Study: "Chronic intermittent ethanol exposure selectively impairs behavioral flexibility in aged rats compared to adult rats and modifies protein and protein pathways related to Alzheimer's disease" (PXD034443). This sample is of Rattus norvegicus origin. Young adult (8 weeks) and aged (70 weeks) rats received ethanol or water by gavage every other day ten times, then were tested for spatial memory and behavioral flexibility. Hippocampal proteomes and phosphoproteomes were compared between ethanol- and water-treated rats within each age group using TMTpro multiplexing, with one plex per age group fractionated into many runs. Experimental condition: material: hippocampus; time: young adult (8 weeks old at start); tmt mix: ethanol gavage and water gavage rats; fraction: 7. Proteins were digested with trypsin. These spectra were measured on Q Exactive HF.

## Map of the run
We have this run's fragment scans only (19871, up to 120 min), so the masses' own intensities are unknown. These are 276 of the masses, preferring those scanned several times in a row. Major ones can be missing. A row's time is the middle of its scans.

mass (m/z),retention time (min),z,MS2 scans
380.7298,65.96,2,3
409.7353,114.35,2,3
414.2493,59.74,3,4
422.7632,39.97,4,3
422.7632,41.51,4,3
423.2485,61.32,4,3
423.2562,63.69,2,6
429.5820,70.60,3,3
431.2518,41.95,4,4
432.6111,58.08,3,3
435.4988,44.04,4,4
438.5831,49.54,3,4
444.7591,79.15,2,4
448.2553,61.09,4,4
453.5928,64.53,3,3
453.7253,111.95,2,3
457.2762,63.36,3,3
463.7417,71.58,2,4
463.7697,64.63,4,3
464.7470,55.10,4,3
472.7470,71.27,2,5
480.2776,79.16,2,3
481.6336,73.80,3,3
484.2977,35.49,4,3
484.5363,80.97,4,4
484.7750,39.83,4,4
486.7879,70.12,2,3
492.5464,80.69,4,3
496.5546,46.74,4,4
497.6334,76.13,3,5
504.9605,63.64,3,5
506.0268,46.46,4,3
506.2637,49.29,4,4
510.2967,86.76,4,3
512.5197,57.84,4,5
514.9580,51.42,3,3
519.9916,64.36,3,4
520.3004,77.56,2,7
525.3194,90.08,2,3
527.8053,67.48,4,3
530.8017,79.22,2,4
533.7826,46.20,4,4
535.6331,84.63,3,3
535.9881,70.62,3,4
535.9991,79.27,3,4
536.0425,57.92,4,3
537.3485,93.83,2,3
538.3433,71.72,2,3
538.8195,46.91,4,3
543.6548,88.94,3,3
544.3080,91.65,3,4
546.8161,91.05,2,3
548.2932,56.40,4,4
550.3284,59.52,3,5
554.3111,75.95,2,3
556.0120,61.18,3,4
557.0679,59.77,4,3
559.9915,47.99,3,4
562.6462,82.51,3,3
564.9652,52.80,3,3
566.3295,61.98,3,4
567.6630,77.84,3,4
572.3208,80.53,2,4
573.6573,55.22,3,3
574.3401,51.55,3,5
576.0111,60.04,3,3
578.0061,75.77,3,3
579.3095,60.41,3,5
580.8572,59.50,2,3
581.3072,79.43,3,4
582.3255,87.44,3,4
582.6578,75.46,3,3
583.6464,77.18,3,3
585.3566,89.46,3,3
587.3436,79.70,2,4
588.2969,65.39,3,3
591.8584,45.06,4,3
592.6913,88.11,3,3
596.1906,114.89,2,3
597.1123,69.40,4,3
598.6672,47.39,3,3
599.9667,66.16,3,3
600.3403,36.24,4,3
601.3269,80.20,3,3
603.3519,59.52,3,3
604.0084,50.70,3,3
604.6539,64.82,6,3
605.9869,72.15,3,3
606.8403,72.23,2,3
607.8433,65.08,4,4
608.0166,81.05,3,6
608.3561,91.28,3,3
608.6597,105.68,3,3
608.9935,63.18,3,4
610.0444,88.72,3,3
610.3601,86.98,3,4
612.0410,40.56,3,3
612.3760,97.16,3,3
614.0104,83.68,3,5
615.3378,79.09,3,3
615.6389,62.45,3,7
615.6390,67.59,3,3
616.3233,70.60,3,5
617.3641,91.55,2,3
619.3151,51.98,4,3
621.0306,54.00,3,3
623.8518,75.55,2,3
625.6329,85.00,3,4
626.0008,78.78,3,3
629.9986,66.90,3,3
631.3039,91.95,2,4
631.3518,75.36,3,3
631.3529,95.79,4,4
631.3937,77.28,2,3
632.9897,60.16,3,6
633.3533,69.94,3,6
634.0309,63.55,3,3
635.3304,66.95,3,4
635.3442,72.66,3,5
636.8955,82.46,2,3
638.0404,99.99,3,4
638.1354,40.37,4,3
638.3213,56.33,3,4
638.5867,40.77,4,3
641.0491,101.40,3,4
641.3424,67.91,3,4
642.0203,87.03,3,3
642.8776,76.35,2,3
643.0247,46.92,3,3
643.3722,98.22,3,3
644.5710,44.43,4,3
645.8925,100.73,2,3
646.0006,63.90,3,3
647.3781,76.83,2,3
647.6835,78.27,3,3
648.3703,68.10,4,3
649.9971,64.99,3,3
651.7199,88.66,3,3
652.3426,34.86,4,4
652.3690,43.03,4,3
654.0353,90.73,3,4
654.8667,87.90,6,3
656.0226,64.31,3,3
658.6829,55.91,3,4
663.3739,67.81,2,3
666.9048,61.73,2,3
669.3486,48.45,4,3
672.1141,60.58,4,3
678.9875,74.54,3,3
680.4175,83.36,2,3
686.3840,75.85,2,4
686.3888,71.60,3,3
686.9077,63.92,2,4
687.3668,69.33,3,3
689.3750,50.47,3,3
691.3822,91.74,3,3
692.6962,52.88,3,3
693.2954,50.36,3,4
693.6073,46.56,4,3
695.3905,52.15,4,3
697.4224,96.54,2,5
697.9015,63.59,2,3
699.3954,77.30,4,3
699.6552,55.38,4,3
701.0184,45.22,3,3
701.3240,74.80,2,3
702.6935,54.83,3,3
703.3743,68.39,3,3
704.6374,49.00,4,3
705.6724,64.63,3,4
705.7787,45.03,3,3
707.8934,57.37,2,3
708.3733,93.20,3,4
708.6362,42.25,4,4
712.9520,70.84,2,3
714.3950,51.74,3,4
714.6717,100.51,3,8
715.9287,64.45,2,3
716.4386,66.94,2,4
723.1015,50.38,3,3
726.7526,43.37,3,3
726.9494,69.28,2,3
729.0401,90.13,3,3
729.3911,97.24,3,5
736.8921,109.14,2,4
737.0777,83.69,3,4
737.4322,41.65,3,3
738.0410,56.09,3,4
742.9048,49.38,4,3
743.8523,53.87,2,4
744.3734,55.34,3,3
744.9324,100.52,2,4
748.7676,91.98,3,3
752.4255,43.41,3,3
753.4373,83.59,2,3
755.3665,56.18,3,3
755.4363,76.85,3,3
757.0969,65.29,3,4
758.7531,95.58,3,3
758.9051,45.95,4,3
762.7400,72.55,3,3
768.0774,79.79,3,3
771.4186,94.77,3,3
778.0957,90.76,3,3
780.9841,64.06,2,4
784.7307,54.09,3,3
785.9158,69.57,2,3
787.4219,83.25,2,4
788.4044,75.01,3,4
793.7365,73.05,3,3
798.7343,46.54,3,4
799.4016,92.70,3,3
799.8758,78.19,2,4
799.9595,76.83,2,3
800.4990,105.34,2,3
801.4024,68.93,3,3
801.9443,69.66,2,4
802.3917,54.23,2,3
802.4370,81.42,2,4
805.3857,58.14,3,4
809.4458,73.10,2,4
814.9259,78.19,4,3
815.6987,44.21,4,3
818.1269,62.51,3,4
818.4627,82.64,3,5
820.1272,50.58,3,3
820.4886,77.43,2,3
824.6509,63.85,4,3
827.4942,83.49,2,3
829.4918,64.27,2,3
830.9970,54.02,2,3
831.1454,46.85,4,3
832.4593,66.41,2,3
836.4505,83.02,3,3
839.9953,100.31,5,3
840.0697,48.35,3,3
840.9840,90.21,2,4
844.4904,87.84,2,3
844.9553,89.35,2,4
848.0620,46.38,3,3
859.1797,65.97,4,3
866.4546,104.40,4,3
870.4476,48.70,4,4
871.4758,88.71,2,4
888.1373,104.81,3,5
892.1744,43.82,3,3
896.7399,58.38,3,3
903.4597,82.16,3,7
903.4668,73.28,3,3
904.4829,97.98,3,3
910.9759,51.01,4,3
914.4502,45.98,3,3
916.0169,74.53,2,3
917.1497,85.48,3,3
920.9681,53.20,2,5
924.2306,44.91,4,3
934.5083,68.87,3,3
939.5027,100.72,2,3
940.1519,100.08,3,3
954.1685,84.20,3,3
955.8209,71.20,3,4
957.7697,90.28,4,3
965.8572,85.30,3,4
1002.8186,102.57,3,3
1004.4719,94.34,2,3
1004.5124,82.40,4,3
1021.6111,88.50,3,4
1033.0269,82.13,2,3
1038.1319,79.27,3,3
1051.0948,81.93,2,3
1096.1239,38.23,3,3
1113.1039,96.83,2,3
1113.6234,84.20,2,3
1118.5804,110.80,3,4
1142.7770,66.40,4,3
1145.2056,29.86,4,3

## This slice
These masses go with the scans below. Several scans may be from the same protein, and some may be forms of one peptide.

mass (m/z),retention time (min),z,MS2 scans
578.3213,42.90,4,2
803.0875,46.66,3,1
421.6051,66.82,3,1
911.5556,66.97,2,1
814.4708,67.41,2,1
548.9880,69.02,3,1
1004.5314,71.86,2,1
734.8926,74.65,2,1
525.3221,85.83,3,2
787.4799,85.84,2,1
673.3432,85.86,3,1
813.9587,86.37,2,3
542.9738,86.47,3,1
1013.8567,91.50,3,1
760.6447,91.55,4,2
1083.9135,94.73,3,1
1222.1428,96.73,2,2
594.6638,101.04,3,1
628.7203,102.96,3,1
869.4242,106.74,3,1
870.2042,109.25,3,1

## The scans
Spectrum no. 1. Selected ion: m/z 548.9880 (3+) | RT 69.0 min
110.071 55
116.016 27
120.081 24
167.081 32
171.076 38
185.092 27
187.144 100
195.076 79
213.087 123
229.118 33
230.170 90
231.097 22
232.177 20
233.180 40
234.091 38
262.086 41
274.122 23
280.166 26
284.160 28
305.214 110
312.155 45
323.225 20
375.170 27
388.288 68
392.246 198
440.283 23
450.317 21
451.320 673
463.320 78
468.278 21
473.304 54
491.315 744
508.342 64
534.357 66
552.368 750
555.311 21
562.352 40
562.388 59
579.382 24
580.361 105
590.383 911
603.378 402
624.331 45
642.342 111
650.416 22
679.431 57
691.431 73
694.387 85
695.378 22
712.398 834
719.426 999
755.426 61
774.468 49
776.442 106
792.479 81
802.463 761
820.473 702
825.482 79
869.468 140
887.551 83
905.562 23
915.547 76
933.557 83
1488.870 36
Peaks accounted for:
int. ET-H2O 213.087
int. VE 229.118
int. ET 231.097
int. C[+57.0215]T-CO 234.091
int. C[+57.0215]T 262.086
int. LC[+57.0215] 274.122
intact tag 305.214
int. TLC[+57.0215] 375.170
b1 392.246
y1 451.320
a2 463.320
b2-H2O 473.304
b2 491.315
y2-H2O 534.357
y2 552.368
a3 562.388
b3 590.383
a4 691.431
y3-H2O 694.387
y3-NH3 695.378
y3 712.398
b4 719.426
a5 792.479
b5-H2O 802.463
b5 820.473
y4 825.482
a6 905.562
b6-H2O 915.547
b6 933.557
Top candidate: [+304.2071]-SVVETLC[+57.0215]TK[+304.2071]
Estimated confidence: 99%
From: Inositol polyphosphate-5-phosphatase A (Inpp5a, D3ZZX1)

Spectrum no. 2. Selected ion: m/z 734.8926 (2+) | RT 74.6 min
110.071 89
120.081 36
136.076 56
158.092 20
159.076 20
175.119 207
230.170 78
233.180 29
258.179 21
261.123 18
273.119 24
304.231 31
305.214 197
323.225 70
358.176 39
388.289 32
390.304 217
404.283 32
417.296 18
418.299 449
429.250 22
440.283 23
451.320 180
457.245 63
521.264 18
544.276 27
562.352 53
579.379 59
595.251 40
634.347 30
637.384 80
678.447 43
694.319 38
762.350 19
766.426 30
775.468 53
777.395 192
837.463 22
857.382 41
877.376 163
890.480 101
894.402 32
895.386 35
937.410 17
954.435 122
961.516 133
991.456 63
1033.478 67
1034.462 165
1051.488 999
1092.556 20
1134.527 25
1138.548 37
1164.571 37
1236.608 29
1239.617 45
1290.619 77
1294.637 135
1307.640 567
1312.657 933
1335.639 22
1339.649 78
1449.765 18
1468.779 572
Peaks accounted for:
imm Y 136.076
y1-NH3 158.092
y1 175.119
y2-NH3 273.119
intact tag 305.214
int. PPY 358.176
a1 390.304
b1 418.299
int. PPYV 457.245
int. PPYVS 544.276
y5 595.251
y6 694.319
b4 775.468
y7 857.382
y8-NH3 937.410
y8 954.435
y9-H2O 1033.478
y9-NH3 1034.462
y9 1051.488
p 1468.779
Top candidate: [+304.2071]-LPPYVSSMDR
Estimated confidence: 99%
From: WD repeat-containing protein 91 (Wdr91, B2RYI0)

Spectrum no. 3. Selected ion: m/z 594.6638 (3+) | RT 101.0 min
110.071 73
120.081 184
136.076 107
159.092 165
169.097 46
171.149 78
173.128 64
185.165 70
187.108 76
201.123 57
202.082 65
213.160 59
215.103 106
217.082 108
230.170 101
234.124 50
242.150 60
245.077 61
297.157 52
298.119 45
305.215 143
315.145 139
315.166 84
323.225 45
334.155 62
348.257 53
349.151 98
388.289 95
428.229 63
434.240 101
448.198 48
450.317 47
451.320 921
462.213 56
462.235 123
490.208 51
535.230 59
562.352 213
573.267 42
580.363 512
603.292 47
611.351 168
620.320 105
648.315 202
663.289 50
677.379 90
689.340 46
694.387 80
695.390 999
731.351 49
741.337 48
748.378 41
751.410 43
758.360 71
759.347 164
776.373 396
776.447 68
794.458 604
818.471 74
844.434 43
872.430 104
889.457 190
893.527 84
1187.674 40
Peaks accounted for:
imm F 120.081
imm W 159.092
a2 173.128
int. LV-CO 185.165
int. VD-CO 187.108
b2 201.123
int. SN 202.082
int. LV 213.160
int. VD 215.103
int. DE-CO 217.082
int. QL 242.150
int. DE 245.077
b3-H2O 297.157
intact tag 305.215
int. WQ 315.145
b3 315.166
int. FW 334.155
int. SNF 349.151
int. WQL 428.229
a4 434.240
int. NFW 448.198
y1 451.320
int. FWQ 462.213
b4 462.235
int. SNFW 535.230
y2-H2O 562.352
y2 580.363
a5 620.320
b5 648.315
y3-H2O 677.379
y3 695.390
a6 748.378
b6-H2O 758.360
b6-NH3 759.347
b6 776.373
y4-H2O 776.447
y4 794.458
b7-NH3 872.430
b7 889.457
y5 893.527
Top candidate: LSNFWQLVVDEK[+304.2071]
Estimated confidence: 99%
From: Stalled ribosome sensor GCN1 (Gcn1, F1LRI5)

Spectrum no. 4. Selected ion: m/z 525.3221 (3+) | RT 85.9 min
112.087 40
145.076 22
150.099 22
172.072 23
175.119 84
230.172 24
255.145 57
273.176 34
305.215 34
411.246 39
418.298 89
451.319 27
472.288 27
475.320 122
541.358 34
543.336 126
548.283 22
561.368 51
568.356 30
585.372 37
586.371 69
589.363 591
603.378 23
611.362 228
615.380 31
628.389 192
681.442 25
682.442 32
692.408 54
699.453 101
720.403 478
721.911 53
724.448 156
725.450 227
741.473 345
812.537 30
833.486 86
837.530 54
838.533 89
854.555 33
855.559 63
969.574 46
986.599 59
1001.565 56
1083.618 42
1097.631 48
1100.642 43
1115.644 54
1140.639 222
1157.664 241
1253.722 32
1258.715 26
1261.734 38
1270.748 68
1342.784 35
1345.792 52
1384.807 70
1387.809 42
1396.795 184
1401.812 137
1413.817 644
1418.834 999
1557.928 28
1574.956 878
Peaks accounted for:
imm R-NH3 112.087
y1 175.119
y2-NH3 255.145
intact tag 305.215
y3-NH3 411.246
b1 418.298
b2 475.320
y4 541.358
a3 561.368
b3 589.363
y5-NH3 611.362
y5 628.389
a4 692.408
b4 720.403
y6-NH3 724.448
y6 741.473
b5 833.486
y7-NH3 837.530
y7 854.555
Top candidate: [+304.2071]-LGNMILSLRPR
Estimated confidence: 99%
From: Ganglioside-induced differentiation-associated protein 1 (Gdap1, D4A5X7)

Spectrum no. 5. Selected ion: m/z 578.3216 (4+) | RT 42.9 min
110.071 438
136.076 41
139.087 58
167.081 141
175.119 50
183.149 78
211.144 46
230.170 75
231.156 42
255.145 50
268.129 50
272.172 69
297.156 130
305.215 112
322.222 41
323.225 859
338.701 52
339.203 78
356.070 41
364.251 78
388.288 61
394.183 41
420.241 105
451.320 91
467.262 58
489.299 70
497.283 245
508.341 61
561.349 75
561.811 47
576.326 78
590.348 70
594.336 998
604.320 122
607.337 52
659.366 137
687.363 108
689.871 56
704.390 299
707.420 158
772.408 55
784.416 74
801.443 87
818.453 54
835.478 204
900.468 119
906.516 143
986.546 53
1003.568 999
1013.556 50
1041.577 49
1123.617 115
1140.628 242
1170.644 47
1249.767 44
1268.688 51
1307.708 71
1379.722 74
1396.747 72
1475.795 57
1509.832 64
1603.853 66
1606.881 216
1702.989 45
Peaks accounted for:
imm H 110.071
y1 175.119
int. PL-CO 183.149
int. PL 211.144
y2-NH3 255.145
y2 272.172
int. PAQ 297.156
intact tag 305.215
int. PLQ 339.203
int. QQH 394.183
int. PLQQ 467.262
b2 489.299
y4 497.283
b3 590.348
y5 594.336
int. PLQQH 604.320
b4-NH3 687.363
b4 704.390
y6 707.420
b5-NH3 784.416
b5 801.443
y7-NH3 818.453
y7 835.478
y8 906.516
y9-NH3 986.546
y9 1003.568
y10 1140.628
b8 1170.644
y11 1268.688
b9 1307.708
y12-NH3 1379.722
y12 1396.747
b11 1475.795
y13 1509.832
b12 1603.853
y14 1606.881
Top candidate: [+304.2071]-PSTNPLQQHPAQLPPQPR
Estimated confidence: 99%
From: 3-phosphoinositide-dependent protein kinase 1 (Pdpk1, O55173)

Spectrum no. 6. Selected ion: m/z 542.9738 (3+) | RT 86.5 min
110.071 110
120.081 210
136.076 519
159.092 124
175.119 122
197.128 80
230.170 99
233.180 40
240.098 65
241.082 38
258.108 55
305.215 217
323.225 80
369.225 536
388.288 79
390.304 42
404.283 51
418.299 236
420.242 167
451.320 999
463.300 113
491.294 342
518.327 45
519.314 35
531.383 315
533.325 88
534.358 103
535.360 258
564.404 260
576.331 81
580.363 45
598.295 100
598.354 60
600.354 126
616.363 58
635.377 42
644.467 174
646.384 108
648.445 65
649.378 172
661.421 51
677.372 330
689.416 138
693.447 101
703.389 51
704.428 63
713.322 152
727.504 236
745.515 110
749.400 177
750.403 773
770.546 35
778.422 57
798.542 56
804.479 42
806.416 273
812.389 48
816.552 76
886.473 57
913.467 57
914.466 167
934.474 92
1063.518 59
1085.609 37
Peaks accounted for:
imm W 159.092
intact tag 305.215
y1 451.320
a1 463.300
b1 491.294
y2 564.404
a2 649.378
b2 677.372
y3 693.447
a3 778.422
y4-NH3 804.479
b3 806.416
b4 934.474
b5 1063.518
Top candidate: [+304.2071]-WWEQEIK[+304.2071]
Estimated confidence: 98%
From: MAM domain-containing glycosylphosphatidylinositol anchor protein 2 (Mdga2, P60756)

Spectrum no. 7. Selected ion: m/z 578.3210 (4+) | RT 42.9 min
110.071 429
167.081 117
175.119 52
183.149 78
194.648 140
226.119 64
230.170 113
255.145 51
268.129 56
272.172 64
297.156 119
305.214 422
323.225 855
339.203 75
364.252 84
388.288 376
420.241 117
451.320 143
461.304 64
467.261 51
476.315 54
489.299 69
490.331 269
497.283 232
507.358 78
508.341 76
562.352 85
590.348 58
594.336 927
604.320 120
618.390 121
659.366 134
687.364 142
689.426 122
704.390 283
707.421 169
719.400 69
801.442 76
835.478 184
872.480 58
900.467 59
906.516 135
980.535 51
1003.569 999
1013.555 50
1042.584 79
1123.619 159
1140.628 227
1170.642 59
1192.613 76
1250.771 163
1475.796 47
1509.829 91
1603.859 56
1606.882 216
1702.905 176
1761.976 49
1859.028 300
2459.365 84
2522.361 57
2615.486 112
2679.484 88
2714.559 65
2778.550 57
The same precursor as scan 5 and at about the same time. Shared peaks include that scan's y5, y6, y7, y8, y9, y10, y13 and y14.
Peaks accounted for:
imm H 110.071
y1 175.119
int. PQ 226.119
y2-NH3 255.145
y2 272.172
int. PAQ 297.156
intact tag 305.214
int. PLQ 339.203
a2 461.304
int. PLQQ 467.261
b2 489.299
y4 497.283
a3 562.352
b3 590.348
y5 594.336
int. PLQQH 604.320
b4-NH3 687.364
b4 704.390
y6 707.421
b5 801.442
y7 835.478
y8 906.516
y9 1003.569
b7 1042.584
y10 1140.628
b8 1170.642
b11 1475.796
y13 1509.829
b12 1603.859
y14 1606.882
Top candidate: [+304.2071]-PSTNPLQQHPAQLPPQPR
Estimated confidence: 99%
From: 3-phosphoinositide-dependent protein kinase 1 (Pdpk1, O55173)

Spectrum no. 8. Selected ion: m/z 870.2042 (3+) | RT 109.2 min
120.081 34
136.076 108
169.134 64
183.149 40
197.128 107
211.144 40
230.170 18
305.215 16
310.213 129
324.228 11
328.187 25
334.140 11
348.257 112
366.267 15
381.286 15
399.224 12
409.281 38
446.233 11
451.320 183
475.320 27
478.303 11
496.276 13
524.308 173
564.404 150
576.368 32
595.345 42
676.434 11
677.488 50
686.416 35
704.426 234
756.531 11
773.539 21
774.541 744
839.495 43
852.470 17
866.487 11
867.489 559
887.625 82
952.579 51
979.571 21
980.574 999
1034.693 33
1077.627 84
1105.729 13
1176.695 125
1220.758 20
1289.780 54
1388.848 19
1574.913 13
Peaks accounted for:
imm F 120.081
imm Y 136.076
int. PV-CO 169.134
int. IP-CO 183.149
int. PV 197.128
int. IP 211.144
intact tag 305.215
int. IPV 310.213
int. LPL 324.228
int. LVD 328.187
int. DAF 334.140
int. LVDA 399.224
int. PVLV 409.281
y1 451.320
b2 475.320
int. PVLVD 524.308
y2 564.404
b3 576.368
int. PVLVDA 595.345
a4 676.434
y3 677.488
b4-H2O 686.416
b4 704.426
y4-H2O 756.531
y4 774.541
a5 839.495
b5 867.489
y5 887.625
a6 952.579
b6 980.574
y6 1034.693
b7 1077.627
y7 1105.729
b8 1176.695
y8 1220.758
b9 1289.780
b10 1388.848
b12 1574.913
Top candidate: [+304.2071]-GLTQYIPVLVDAFLPLLK[+304.2071]
Estimated confidence: 99%
From: Stalled ribosome sensor GCN1 (Gcn1, F1LRI5)

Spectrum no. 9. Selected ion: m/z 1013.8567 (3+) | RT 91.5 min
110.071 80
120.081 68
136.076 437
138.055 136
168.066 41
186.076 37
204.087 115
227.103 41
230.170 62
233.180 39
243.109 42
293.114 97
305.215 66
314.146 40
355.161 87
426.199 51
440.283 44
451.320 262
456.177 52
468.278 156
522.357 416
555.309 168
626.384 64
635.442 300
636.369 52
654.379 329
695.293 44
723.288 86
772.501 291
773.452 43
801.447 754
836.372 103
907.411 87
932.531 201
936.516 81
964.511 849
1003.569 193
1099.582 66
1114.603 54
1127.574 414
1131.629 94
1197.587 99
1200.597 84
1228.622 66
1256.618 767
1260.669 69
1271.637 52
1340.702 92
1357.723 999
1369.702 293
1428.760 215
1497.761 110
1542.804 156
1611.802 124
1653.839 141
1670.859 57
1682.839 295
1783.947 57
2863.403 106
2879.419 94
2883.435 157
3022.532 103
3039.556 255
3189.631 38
Peaks accounted for:
imm H 110.071
imm F 120.081
imm Y 136.076
int. PE 227.103
int. QN 243.109
int. YE 293.114
intact tag 305.215
int. QNA 314.146
int. PEQ 355.161
int. APEQ 426.199
a1 440.283
y1 451.320
int. YYE 456.177
b1 468.278
y2 522.357
b2 555.309
a3 626.384
y3 635.442
b3-H2O 636.369
b3 654.379
int. PEQAC[+57.0215]H 723.288
y4 772.501
a4 773.452
b4 801.447
y5 932.531
a5 936.516
b5 964.511
y6 1003.569
a6 1099.582
y7-NH3 1114.603
b6 1127.574
y7 1131.629
a7 1228.622
b7 1256.618
y8 1260.669
y9-NH3 1340.702
y9 1357.723
b8 1369.702
y10 1428.760
b9 1497.761
y11 1542.804
b10 1611.802
y12-NH3 1653.839
y12 1670.859
b11 1682.839
y13 1783.947
p 3039.556
Top candidate: [+304.2071]-YSVFYYEIQNAPEQAC[+57.0215]HLAK[+304.2071]
Estimated confidence: 99%
From: 14-3-3 protein gamma (Ywhag, P61983)

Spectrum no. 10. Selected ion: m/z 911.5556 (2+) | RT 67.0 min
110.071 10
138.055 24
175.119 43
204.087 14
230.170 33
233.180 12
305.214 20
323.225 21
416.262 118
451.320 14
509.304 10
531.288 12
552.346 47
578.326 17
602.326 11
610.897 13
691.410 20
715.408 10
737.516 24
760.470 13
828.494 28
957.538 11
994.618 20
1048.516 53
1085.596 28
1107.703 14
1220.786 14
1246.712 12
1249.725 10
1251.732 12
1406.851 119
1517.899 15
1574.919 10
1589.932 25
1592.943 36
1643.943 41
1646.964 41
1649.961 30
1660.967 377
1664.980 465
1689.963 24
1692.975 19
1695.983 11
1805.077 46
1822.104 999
Peaks accounted for:
y1 175.119
intact tag 305.214
y3 416.262
y4 531.288
y5 602.326
b5²⁺ 610.897
y6 715.408
b1 737.516
b8²⁺ 760.470
y7 828.494
y8 957.538
b3 994.618
y9 1085.596
b4 1107.703
b5 1220.786
b7 1406.851
p 1822.104
Top candidate: [+304.2071]-K[+304.2071]QELLADIQR
Estimated confidence: 99%
From: Cytohesin-1 (Cyth1, P97694)

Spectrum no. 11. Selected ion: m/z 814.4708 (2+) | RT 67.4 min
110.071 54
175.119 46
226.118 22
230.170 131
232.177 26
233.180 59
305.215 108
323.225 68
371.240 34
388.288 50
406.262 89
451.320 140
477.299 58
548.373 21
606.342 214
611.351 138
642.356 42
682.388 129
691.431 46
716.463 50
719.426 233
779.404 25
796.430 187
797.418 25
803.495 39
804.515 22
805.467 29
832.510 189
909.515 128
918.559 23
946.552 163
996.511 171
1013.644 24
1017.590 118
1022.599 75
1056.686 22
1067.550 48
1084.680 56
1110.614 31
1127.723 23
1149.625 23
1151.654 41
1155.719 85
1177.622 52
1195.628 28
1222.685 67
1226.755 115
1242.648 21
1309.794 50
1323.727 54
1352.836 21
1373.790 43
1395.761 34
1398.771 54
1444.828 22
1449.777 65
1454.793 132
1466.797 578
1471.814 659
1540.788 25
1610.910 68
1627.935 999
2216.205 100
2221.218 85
Peaks accounted for:
intact tag 305.215
b1 406.262
y1 451.320
b2 477.299
b3 606.342
y2 611.351
y3 682.388
a4 691.431
b4 719.426
y4-NH3 779.404
y4 796.430
a5 804.515
p-H2O²⁺ 805.467
b5 832.510
y5 909.515
a6 918.559
b6 946.552
b7 1017.590
y6 1022.599
a8 1149.625
b8 1177.622
y8 1222.685
p 1627.935
Top candidate: [+304.2071]-TAELLNAC[+57.0215]K[+304.2071]
Estimated confidence: 99%
From: Aspartate--tRNA ligase, mitochondrial (Dars2, Q3KRD0)

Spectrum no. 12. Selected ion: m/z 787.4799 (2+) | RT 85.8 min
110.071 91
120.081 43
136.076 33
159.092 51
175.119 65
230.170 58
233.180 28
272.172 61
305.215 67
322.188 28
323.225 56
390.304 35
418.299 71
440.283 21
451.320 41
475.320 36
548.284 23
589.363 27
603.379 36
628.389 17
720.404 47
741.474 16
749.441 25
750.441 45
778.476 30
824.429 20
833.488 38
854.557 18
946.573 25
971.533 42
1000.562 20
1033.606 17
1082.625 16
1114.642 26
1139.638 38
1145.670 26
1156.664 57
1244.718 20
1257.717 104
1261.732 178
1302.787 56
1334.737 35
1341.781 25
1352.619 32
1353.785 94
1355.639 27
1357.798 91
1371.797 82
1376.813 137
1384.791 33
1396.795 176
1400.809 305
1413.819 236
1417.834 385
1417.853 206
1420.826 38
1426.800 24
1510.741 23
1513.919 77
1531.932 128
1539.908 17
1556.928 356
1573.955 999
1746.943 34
Same neutral mass as scan 4, in a different charge state and at about the same time. Recurring here: scan 4's b2, b3, b4, b5, y1, y5, y6 and y7.
Peaks accounted for:
y1 175.119
y2 272.172
intact tag 305.215
a1 390.304
b1 418.299
b2 475.320
b3 589.363
y5 628.389
b4 720.404
y6 741.474
p-H2O²⁺ 778.476
b5 833.488
y7 854.557
b6 946.573
b7 1033.606
y10-NH3 1139.638
y10 1156.664
b9 1302.787
p 1573.955
Top candidate: [+304.2071]-LGNMILSLRPR
Estimated confidence: 90%
From: Ganglioside-induced differentiation-associated protein 1 (Gdap1, D4A5X7)

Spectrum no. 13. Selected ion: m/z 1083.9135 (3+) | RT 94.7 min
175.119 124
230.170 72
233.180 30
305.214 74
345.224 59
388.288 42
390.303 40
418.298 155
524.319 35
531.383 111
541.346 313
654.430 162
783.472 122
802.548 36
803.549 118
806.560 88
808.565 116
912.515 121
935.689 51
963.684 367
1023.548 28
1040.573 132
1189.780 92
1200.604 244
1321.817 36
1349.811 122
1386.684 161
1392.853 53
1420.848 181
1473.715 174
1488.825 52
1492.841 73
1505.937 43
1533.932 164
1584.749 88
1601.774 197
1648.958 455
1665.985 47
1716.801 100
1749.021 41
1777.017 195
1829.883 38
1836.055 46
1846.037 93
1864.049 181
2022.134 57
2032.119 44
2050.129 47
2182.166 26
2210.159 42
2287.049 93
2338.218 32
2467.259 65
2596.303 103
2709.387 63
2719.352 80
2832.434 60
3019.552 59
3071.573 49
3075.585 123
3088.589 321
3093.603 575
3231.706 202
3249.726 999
Peaks accounted for:
y1 175.119
intact tag 305.214
y3 345.224
a1 390.303
b1 418.298
y5-NH3 524.319
b2 531.383
y5 541.346
y6 654.430
y7 783.472
y8 912.515
a3 935.689
b3 963.684
y9-NH3 1023.548
y9 1040.573
b5 1189.780
y10 1200.604
a6 1321.817
b6 1349.811
y11 1386.684
a7 1392.853
b7 1420.848
y12 1473.715
a8 1505.937
b8 1533.932
y13-NH3 1584.749
y13 1601.774
b9 1648.958
y14 1716.801
a10 1749.021
b10 1777.017
y15 1829.883
a11 1836.055
b11-H2O 1846.037
b11 1864.049
a12 2022.134
b12-H2O 2032.119
b12 2050.129
a13 2182.166
b13 2210.159
y19 2287.049
b14 2338.218
b15 2467.259
b16 2596.303
b17 2709.387
y20 2719.352
y21 2832.434
p 3249.726
Top candidate: [+304.2071]-LLK[+304.2071]PEC[+57.0215]ALDQSWC[+57.0215]QEELPVAVR
Estimated confidence: 99%
From: Stalled ribosome sensor GCN1 (Gcn1, F1LRI5)

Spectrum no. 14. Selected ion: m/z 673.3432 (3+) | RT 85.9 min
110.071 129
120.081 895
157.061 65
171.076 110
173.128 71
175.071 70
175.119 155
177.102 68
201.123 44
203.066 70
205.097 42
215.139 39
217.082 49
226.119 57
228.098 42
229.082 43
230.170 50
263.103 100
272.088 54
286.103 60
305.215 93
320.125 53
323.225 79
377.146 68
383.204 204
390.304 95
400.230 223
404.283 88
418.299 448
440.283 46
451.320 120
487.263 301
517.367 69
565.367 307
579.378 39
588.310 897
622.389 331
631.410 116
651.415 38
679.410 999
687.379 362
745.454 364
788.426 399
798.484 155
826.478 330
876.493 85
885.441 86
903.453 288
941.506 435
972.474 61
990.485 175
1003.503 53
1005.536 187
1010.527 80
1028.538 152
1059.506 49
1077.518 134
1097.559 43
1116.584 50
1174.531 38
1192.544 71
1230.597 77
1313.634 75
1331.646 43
Peaks accounted for:
imm F 120.081
int. SS-H2O 157.061
int. TV-CO 173.128
int. SS 175.071
y1 175.119
int. FG-CO 177.102
int. TV 201.123
int. N[+0.9840]S 203.066
int. FG 205.097
int. DT 217.082
int. PQ 226.119
int. FN[+0.9840] 263.103
intact tag 305.215
int. GFN[+0.9840] 320.125
int. GGFN[+0.9840] 377.146
y3-NH3 383.204
a1 390.304
y3 400.230
b1 418.299
y4 487.263
b2 565.367
y5 588.310
b3 622.389
a4 651.415
b4 679.410
y6 687.379
y7 788.426
a5 798.484
b5 826.478
y8-H2O 885.441
y8 903.453
b6 941.506
y9-H2O 972.474
y9 990.485
b7-H2O 1010.527
b7 1028.538
y10-H2O 1059.506
y10 1077.518
b8-H2O 1097.559
y11-H2O 1174.531
y11 1192.544
b9 1230.597
b10-H2O 1313.634
b10 1331.646
Top candidate: [+304.2071]-LFGGFN[+0.9840]SSDTVTSPQR
Estimated confidence: 99%
From: Proto-oncogene tyrosine-protein kinase Src (Src, Q9WUD9)

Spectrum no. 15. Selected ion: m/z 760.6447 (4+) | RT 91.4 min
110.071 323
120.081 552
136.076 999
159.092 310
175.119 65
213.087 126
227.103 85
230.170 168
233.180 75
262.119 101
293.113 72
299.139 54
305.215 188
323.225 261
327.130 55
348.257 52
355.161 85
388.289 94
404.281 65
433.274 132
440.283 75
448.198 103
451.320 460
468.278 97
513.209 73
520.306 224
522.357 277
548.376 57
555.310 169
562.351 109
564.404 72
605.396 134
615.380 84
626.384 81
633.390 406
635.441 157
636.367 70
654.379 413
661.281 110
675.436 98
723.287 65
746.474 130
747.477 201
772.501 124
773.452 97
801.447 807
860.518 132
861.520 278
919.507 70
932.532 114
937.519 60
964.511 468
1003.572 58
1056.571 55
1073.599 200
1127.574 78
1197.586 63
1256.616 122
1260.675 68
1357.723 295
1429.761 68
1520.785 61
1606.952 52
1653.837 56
Same neutral mass as scan 9, at another charge and at about the same time. Shared peaks include scan 9's y1, y2, y3, y4, y5, y6, y8 and y9.
Peaks accounted for:
imm H 110.071
imm F 120.081
imm Y 136.076
int. PE 227.103
int. YE 293.113
intact tag 305.215
int. PEQ 355.161
a1 440.283
y1 451.320
b1 468.278
y2 522.357
b2 555.310
a3 626.384
y3 635.441
b3-H2O 636.367
b3 654.379
int. PEQAC[+57.0215]H 723.287
y4 772.501
a4 773.452
b4 801.447
y5 932.532
b5 964.511
y6 1003.572
b6 1127.574
b7 1256.616
y8 1260.675
y9 1357.723
y12-NH3 1653.837
Top candidate: [+304.2071]-YSVFYYEIQNAPEQAC[+57.0215]HLAK[+304.2071]
Estimated confidence: 99%
From: 14-3-3 protein gamma (Ywhag, P61983)

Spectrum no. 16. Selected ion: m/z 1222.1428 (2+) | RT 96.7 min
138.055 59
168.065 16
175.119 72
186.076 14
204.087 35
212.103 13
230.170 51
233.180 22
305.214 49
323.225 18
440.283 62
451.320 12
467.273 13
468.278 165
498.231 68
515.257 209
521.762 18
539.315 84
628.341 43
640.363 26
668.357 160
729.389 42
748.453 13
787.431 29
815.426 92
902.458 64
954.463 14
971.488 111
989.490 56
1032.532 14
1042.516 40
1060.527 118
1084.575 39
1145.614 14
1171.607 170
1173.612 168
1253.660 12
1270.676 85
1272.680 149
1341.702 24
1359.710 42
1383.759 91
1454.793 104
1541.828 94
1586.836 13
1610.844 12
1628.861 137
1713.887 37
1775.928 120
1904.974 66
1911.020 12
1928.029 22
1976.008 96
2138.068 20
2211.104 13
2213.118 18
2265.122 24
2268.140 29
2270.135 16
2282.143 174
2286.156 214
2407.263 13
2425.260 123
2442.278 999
Peaks accounted for:
y1 175.119
int. PN 212.103
intact tag 305.214
a1 440.283
b1 468.278
y4-NH3 498.231
y4 515.257
b2 539.315
y5 628.341
a3 640.363
b3 668.357
y6 729.389
a4 787.431
b4 815.426
b5 902.458
y8-NH3 954.463
y8 971.488
b6 989.490
a7 1032.532
b7-H2O 1042.516
b7 1060.527
y9 1084.575
a8 1145.614
y10 1171.607
b8 1173.612
y11 1270.676
b9 1272.680
b10-H2O 1341.702
b10 1359.710
y12 1383.759
y13 1454.793
y14 1541.828
b12 1586.836
y15-H2O 1610.844
y15 1628.861
y16 1775.928
y17 1904.974
b15-H2O 1911.020
y18 1976.008
Top candidate: [+304.2071]-YAEFSSALVSINQTIPNER
Estimated confidence: 99%
From: Vacuolar protein sorting-associated protein 52 homolog (Vps52, O55166)

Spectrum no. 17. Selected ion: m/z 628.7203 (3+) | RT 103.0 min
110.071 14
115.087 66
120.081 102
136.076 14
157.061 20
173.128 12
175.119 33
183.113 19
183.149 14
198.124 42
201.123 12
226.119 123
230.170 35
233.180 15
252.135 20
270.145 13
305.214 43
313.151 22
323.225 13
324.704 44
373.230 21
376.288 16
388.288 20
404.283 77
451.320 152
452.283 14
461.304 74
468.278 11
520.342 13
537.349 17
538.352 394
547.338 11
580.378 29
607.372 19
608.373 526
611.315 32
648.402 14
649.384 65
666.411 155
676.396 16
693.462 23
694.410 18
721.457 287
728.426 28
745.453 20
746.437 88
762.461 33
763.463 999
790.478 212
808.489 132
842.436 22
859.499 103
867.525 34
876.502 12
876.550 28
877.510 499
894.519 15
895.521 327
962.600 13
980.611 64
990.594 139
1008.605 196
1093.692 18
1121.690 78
Peaks accounted for:
imm F 120.081
int. LS-CO 173.128
int. LS-H2O 183.113
int. PQ-CO 198.124
int. LS 201.123
int. PQ 226.119
intact tag 305.214
int. PQS 313.151
y3-H2O²⁺ 324.704
y4-H2O²⁺ 373.230
a1 376.288
b1 404.283
y1 451.320
b2 461.304
y2-H2O 520.342
y2 538.352
a3 580.378
b3 608.373
y3-H2O 648.402
y3-NH3 649.384
y3 666.411
a4 693.462
b4 721.457
y4-H2O 745.453
y4-NH3 746.437
y4 763.463
b5-H2O 790.478
b5 808.489
a6 867.525
y5 876.550
b6-H2O 877.510
b6 895.521
a7 980.611
b7-H2O 990.594
b7 1008.605
a8 1093.692
b8 1121.690
Top candidate: [+304.2071]-VGFLSSLLPQSK[+304.2071]
Estimated confidence: 99%
From: WD repeat-containing protein 91 (Wdr91, B2RYI0)

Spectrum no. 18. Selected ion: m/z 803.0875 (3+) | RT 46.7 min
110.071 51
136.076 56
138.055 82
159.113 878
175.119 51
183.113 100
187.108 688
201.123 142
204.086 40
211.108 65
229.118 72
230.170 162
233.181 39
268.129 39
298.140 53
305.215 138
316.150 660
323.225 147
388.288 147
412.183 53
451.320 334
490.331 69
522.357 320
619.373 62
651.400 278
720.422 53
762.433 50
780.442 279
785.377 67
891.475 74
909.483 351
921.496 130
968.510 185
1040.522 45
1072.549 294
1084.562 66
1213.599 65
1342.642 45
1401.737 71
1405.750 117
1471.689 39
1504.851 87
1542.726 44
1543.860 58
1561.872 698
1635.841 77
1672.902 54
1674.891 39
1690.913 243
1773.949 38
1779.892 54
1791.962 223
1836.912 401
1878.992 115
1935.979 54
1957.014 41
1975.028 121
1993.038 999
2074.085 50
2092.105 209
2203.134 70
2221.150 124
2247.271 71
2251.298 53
Peaks accounted for:
imm Y 136.076
a2 159.113
b2 187.108
int. VE-CO 201.123
int. VE-H2O 211.108
int. VE 229.118
b3-H2O 298.140
intact tag 305.215
b3 316.150
y1 451.320
int. GK[+304.2071] 490.331
y2 522.357
int. EGK[+304.2071] 619.373
y3 651.400
int. TEGK[+304.2071] 720.422
y4-H2O 762.433
y4 780.442
y5-H2O 891.475
y5 909.483
y12²⁺ 968.510
y6 1072.549
y7 1504.851
y8-H2O 1543.860
y8 1561.872
y9-H2O 1672.902
y9 1690.913
y10-H2O 1773.949
y10 1791.962
y11 1878.992
y13-H2O 1975.028
y13 1993.038
y14-H2O 2074.085
y14 2092.105
y15-H2O 2203.134
y15 2221.150
Top candidate: SVEVGGSTEGK[+304.2071]YEEEAK[+304.2071]
Estimated confidence: 99%
From: Solute carrier family 23 member 2 (Slc23a2, Q9WTW8)

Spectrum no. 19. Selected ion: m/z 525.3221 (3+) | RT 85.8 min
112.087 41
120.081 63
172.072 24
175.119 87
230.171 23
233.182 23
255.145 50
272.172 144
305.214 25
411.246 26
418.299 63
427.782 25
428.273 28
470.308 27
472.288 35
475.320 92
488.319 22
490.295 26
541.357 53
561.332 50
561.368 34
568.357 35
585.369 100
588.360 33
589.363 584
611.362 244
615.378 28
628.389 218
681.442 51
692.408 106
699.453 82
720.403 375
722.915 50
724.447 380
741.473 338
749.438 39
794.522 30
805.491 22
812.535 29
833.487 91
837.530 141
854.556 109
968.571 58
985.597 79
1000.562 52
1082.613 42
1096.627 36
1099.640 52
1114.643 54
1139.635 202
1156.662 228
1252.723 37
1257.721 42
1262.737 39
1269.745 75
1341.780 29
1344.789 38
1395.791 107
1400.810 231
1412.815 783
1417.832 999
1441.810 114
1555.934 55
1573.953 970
Same precursor as scan 4 and at about the same time. The peaks in common include scan 4's b3, b4, b5, y1, y4, y5, y6 and y7.
Peaks accounted for:
imm R-NH3 112.087
int. GN 172.072
y1 175.119
y2-NH3 255.145
y2 272.172
intact tag 305.214
y3-NH3 411.246
b1 418.299
y7²⁺ 427.782
y3 428.273
int. LSLR 470.308
b2 475.320
y4 541.357
a3 561.368
b3 589.363
y5-NH3 611.362
y5 628.389
a4 692.408
b4 720.403
y6-NH3 724.447
y6 741.473
a5 805.491
b5 833.487
y7-NH3 837.530
y7 854.556
y8-NH3 968.571
y8 985.597
y9-NH3 1082.613
y9 1099.640
y10-NH3 1139.635
y10 1156.662
p 1573.953
Top candidate: [+304.2071]-LGNMILSLRPR
Estimated confidence: 99%
From: Ganglioside-induced differentiation-associated protein 1 (Gdap1, D4A5X7)

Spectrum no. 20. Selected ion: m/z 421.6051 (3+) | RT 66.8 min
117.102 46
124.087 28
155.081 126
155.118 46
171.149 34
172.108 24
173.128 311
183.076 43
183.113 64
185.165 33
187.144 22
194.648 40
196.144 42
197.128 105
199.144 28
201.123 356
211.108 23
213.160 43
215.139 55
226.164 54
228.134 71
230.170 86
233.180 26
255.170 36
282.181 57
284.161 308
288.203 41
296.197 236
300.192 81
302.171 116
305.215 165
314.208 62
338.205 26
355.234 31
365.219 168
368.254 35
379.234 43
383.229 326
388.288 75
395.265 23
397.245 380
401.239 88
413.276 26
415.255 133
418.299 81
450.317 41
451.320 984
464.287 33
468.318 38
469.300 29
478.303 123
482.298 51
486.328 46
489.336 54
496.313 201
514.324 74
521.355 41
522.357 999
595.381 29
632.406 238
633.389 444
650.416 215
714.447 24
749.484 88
Peaks accounted for:
int. VV-CO 171.149
a2 173.128
b2-H2O 183.113
int. IT-CO 187.144
int. IT-H2O 197.128
int. VV 199.144
b2 201.123
int. IT 215.139
y1²⁺ 226.164
int. VQ 228.134
int. TVV-H2O 282.181
int. SIT-H2O 284.161
b3-H2O 296.197
int. TVV 300.192
int. SIT 302.171
intact tag 305.215
b3 314.208
b4-H2O 397.245
int. SITV 401.239
int. ITVV 413.276
b4 415.255
y1 451.320
a5 486.328
b5-H2O 496.313
b5 514.324
y2 522.357
b6-H2O 595.381
y3-H2O 632.406
y3-NH3 633.389
y3 650.416
y4 749.484
Top candidate: LSITVVQAK[+304.2071]
Estimated confidence: 99%
From: Toll-interacting protein (Tollip, A2RUW1)

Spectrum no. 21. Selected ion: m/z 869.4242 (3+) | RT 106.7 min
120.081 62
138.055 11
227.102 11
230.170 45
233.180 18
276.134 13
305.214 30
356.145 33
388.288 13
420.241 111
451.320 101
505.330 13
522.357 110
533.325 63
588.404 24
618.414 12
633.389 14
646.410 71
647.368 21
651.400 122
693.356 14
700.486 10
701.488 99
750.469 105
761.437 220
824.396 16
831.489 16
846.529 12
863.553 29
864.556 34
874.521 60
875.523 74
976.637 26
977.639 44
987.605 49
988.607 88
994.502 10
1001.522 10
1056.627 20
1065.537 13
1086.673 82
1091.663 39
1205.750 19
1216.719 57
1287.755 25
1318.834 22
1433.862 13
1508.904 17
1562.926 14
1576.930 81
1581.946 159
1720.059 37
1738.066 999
Peaks accounted for:
imm F 120.081
intact tag 305.214
b3 693.356
b4 824.396
b6 994.502
b7 1065.537
Top candidate: [+304.2071]-MEQMLGAFQSDLSSISC[+57.0215]EIR
Estimated confidence: 60%
From: Vacuolar protein sorting-associated protein 52 homolog (Vps52, O55166), if the peptide is right

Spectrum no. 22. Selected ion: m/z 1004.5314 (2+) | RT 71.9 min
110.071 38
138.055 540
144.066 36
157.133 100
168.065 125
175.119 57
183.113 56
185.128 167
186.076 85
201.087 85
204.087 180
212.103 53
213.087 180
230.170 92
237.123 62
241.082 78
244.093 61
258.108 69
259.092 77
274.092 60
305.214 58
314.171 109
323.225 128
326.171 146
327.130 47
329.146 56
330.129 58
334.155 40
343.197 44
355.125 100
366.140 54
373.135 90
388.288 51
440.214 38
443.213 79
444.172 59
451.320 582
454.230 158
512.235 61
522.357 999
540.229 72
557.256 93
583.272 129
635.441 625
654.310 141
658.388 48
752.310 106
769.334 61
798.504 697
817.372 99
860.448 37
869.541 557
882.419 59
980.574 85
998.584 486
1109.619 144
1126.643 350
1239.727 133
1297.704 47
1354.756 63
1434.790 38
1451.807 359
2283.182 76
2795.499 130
Peaks accounted for:
a2 157.133
b2 185.128
int. AE 201.087
int. NP 212.103
int. PD 213.087
int. EE-H2O 241.082
int. EN 244.093
int. QE 258.108
int. EE 259.092
intact tag 305.214
b3 314.171
int. PDL 326.171
int. NPD 327.130
int. QEA 329.146
int. AEE 330.129
int. EEN-H2O 355.125
int. EEN 373.135
int. NPDL 440.214
b4 443.213
int. AEEN 444.172
y1 451.320
int. PDLQ 454.230
y2 522.357
b5-NH3 540.229
b5 557.256
int. PDLQE 583.272
y3 635.441
b6 654.310
b7-NH3 752.310
b7 769.334
y4 798.504
y5 869.541
b8 882.419
y6-H2O 980.574
y6 998.584
y7-NH3 1109.619
y7 1126.643
y8 1239.727
y9 1354.756
y10-NH3 1434.790
y10 1451.807
Top candidate: LAEENPDLQEAYIAK[+304.2071]
Estimated confidence: 99%
From: Ganglioside-induced differentiation-associated protein 1 (Gdap1, D4A5X7)

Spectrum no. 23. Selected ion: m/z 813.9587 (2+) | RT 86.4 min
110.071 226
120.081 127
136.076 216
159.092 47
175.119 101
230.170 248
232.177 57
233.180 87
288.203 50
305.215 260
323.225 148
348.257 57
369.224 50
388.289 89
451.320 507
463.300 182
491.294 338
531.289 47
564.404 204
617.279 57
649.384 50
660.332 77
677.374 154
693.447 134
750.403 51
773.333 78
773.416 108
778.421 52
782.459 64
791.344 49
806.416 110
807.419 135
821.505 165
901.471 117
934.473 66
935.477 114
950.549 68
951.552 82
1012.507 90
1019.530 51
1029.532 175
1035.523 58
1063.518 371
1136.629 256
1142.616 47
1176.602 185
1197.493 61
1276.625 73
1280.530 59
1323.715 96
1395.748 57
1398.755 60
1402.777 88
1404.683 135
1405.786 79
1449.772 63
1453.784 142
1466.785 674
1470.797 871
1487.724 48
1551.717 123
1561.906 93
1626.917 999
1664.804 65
Same neutral mass as scan 6, at another charge and at about the same time. The peaks in common include scan 6's b1, b2, b3, b4, b5, y1, y2 and y3.
Peaks accounted for:
imm W 159.092
intact tag 305.215
y1 451.320
a1 463.300
b1 491.294
y2 564.404
a2 649.384
b2 677.374
y3 693.447
a3 778.421
b3 806.416
y4 821.505
b4 934.473
y5 950.549
y5+i 951.552
a5 1035.523
b5 1063.518
y6 1136.629
b6 1176.602
p 1626.917
Top candidate: [+304.2071]-WWEQEIK[+304.2071]
Estimated confidence: 99%
From: MAM domain-containing glycosylphosphatidylinositol anchor protein 2 (Mdga2, P60756)

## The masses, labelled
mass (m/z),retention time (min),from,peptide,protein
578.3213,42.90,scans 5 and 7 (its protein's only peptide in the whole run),[+304.2071]-PSTNPLQQHPAQLPPQPR,Pdpk1 (rests on one peptide)
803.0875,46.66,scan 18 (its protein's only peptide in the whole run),SVEVGGSTEGK[+304.2071]YEEEAK[+304.2071],Slc23a2 (rests on one peptide)
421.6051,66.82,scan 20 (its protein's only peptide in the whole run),LSITVVQAK[+304.2071],Tollip (rests on one peptide)
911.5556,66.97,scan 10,[+304.2071]-K[+304.2071]QELLADIQR,Cyth1
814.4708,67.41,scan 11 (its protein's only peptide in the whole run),[+304.2071]-TAELLNAC[+57.0215]K[+304.2071],Dars2 (rests on one peptide)
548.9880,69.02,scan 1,[+304.2071]-SVVETLC[+57.0215]TK[+304.2071],Inpp5a
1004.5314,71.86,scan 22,LAEENPDLQEAYIAK[+304.2071],Gdap1
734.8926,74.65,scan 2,[+304.2071]-LPPYVSSMDR,Wdr91
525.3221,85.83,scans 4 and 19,[+304.2071]-LGNMILSLRPR,Gdap1
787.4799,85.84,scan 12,[+304.2071]-LGNMILSLRPR,Gdap1
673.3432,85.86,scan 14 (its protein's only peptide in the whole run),[+304.2071]-LFGGFN[+0.9840]SSDTVTSPQR,Src (rests on one peptide)
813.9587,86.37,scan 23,[+304.2071]-WWEQEIK[+304.2071],Mdga2
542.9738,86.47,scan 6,[+304.2071]-WWEQEIK[+304.2071],Mdga2
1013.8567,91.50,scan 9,[+304.2071]-YSVFYYEIQNAPEQAC[+57.0215]HLAK[+304.2071],Ywhag
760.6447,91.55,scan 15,[+304.2071]-YSVFYYEIQNAPEQAC[+57.0215]HLAK[+304.2071],Ywhag
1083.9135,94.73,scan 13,[+304.2071]-LLK[+304.2071]PEC[+57.0215]ALDQSWC[+57.0215]QEELPVAVR,Gcn1
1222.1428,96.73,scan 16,[+304.2071]-YAEFSSALVSINQTIPNER,Vps52
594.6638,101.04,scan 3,LSNFWQLVVDEK[+304.2071],Gcn1
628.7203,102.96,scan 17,[+304.2071]-VGFLSSLLPQSK[+304.2071],Wdr91
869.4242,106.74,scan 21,[+304.2071]-MEQMLGAFQSDLSSISC[+57.0215]EIR (uncertain),"Vps52, if the peptide is right"
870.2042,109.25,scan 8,[+304.2071]-GLTQYIPVLVDAFLPLLK[+304.2071],Gcn1

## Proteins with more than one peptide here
- Scans 2 and 17: 2 peptides of WD repeat-containing protein 91 (Wdr91, B2RYI0). These scans cover residues 227-236 and 259-270 of its 747 residues.
- Scans 3, 8 and 13: 3 peptides of Stalled ribosome sensor GCN1 (Gcn1, F1LRI5). These scans cover residues 510-521, 872-889 and 927-948 of its 2671 residues.
- Scans 4, 12, 19 and 22: 2 peptides of Ganglioside-induced differentiation-associated protein 1 (Gdap1, D4A5X7). These scans cover residues 238-252 and 408-418 of its 422 residues.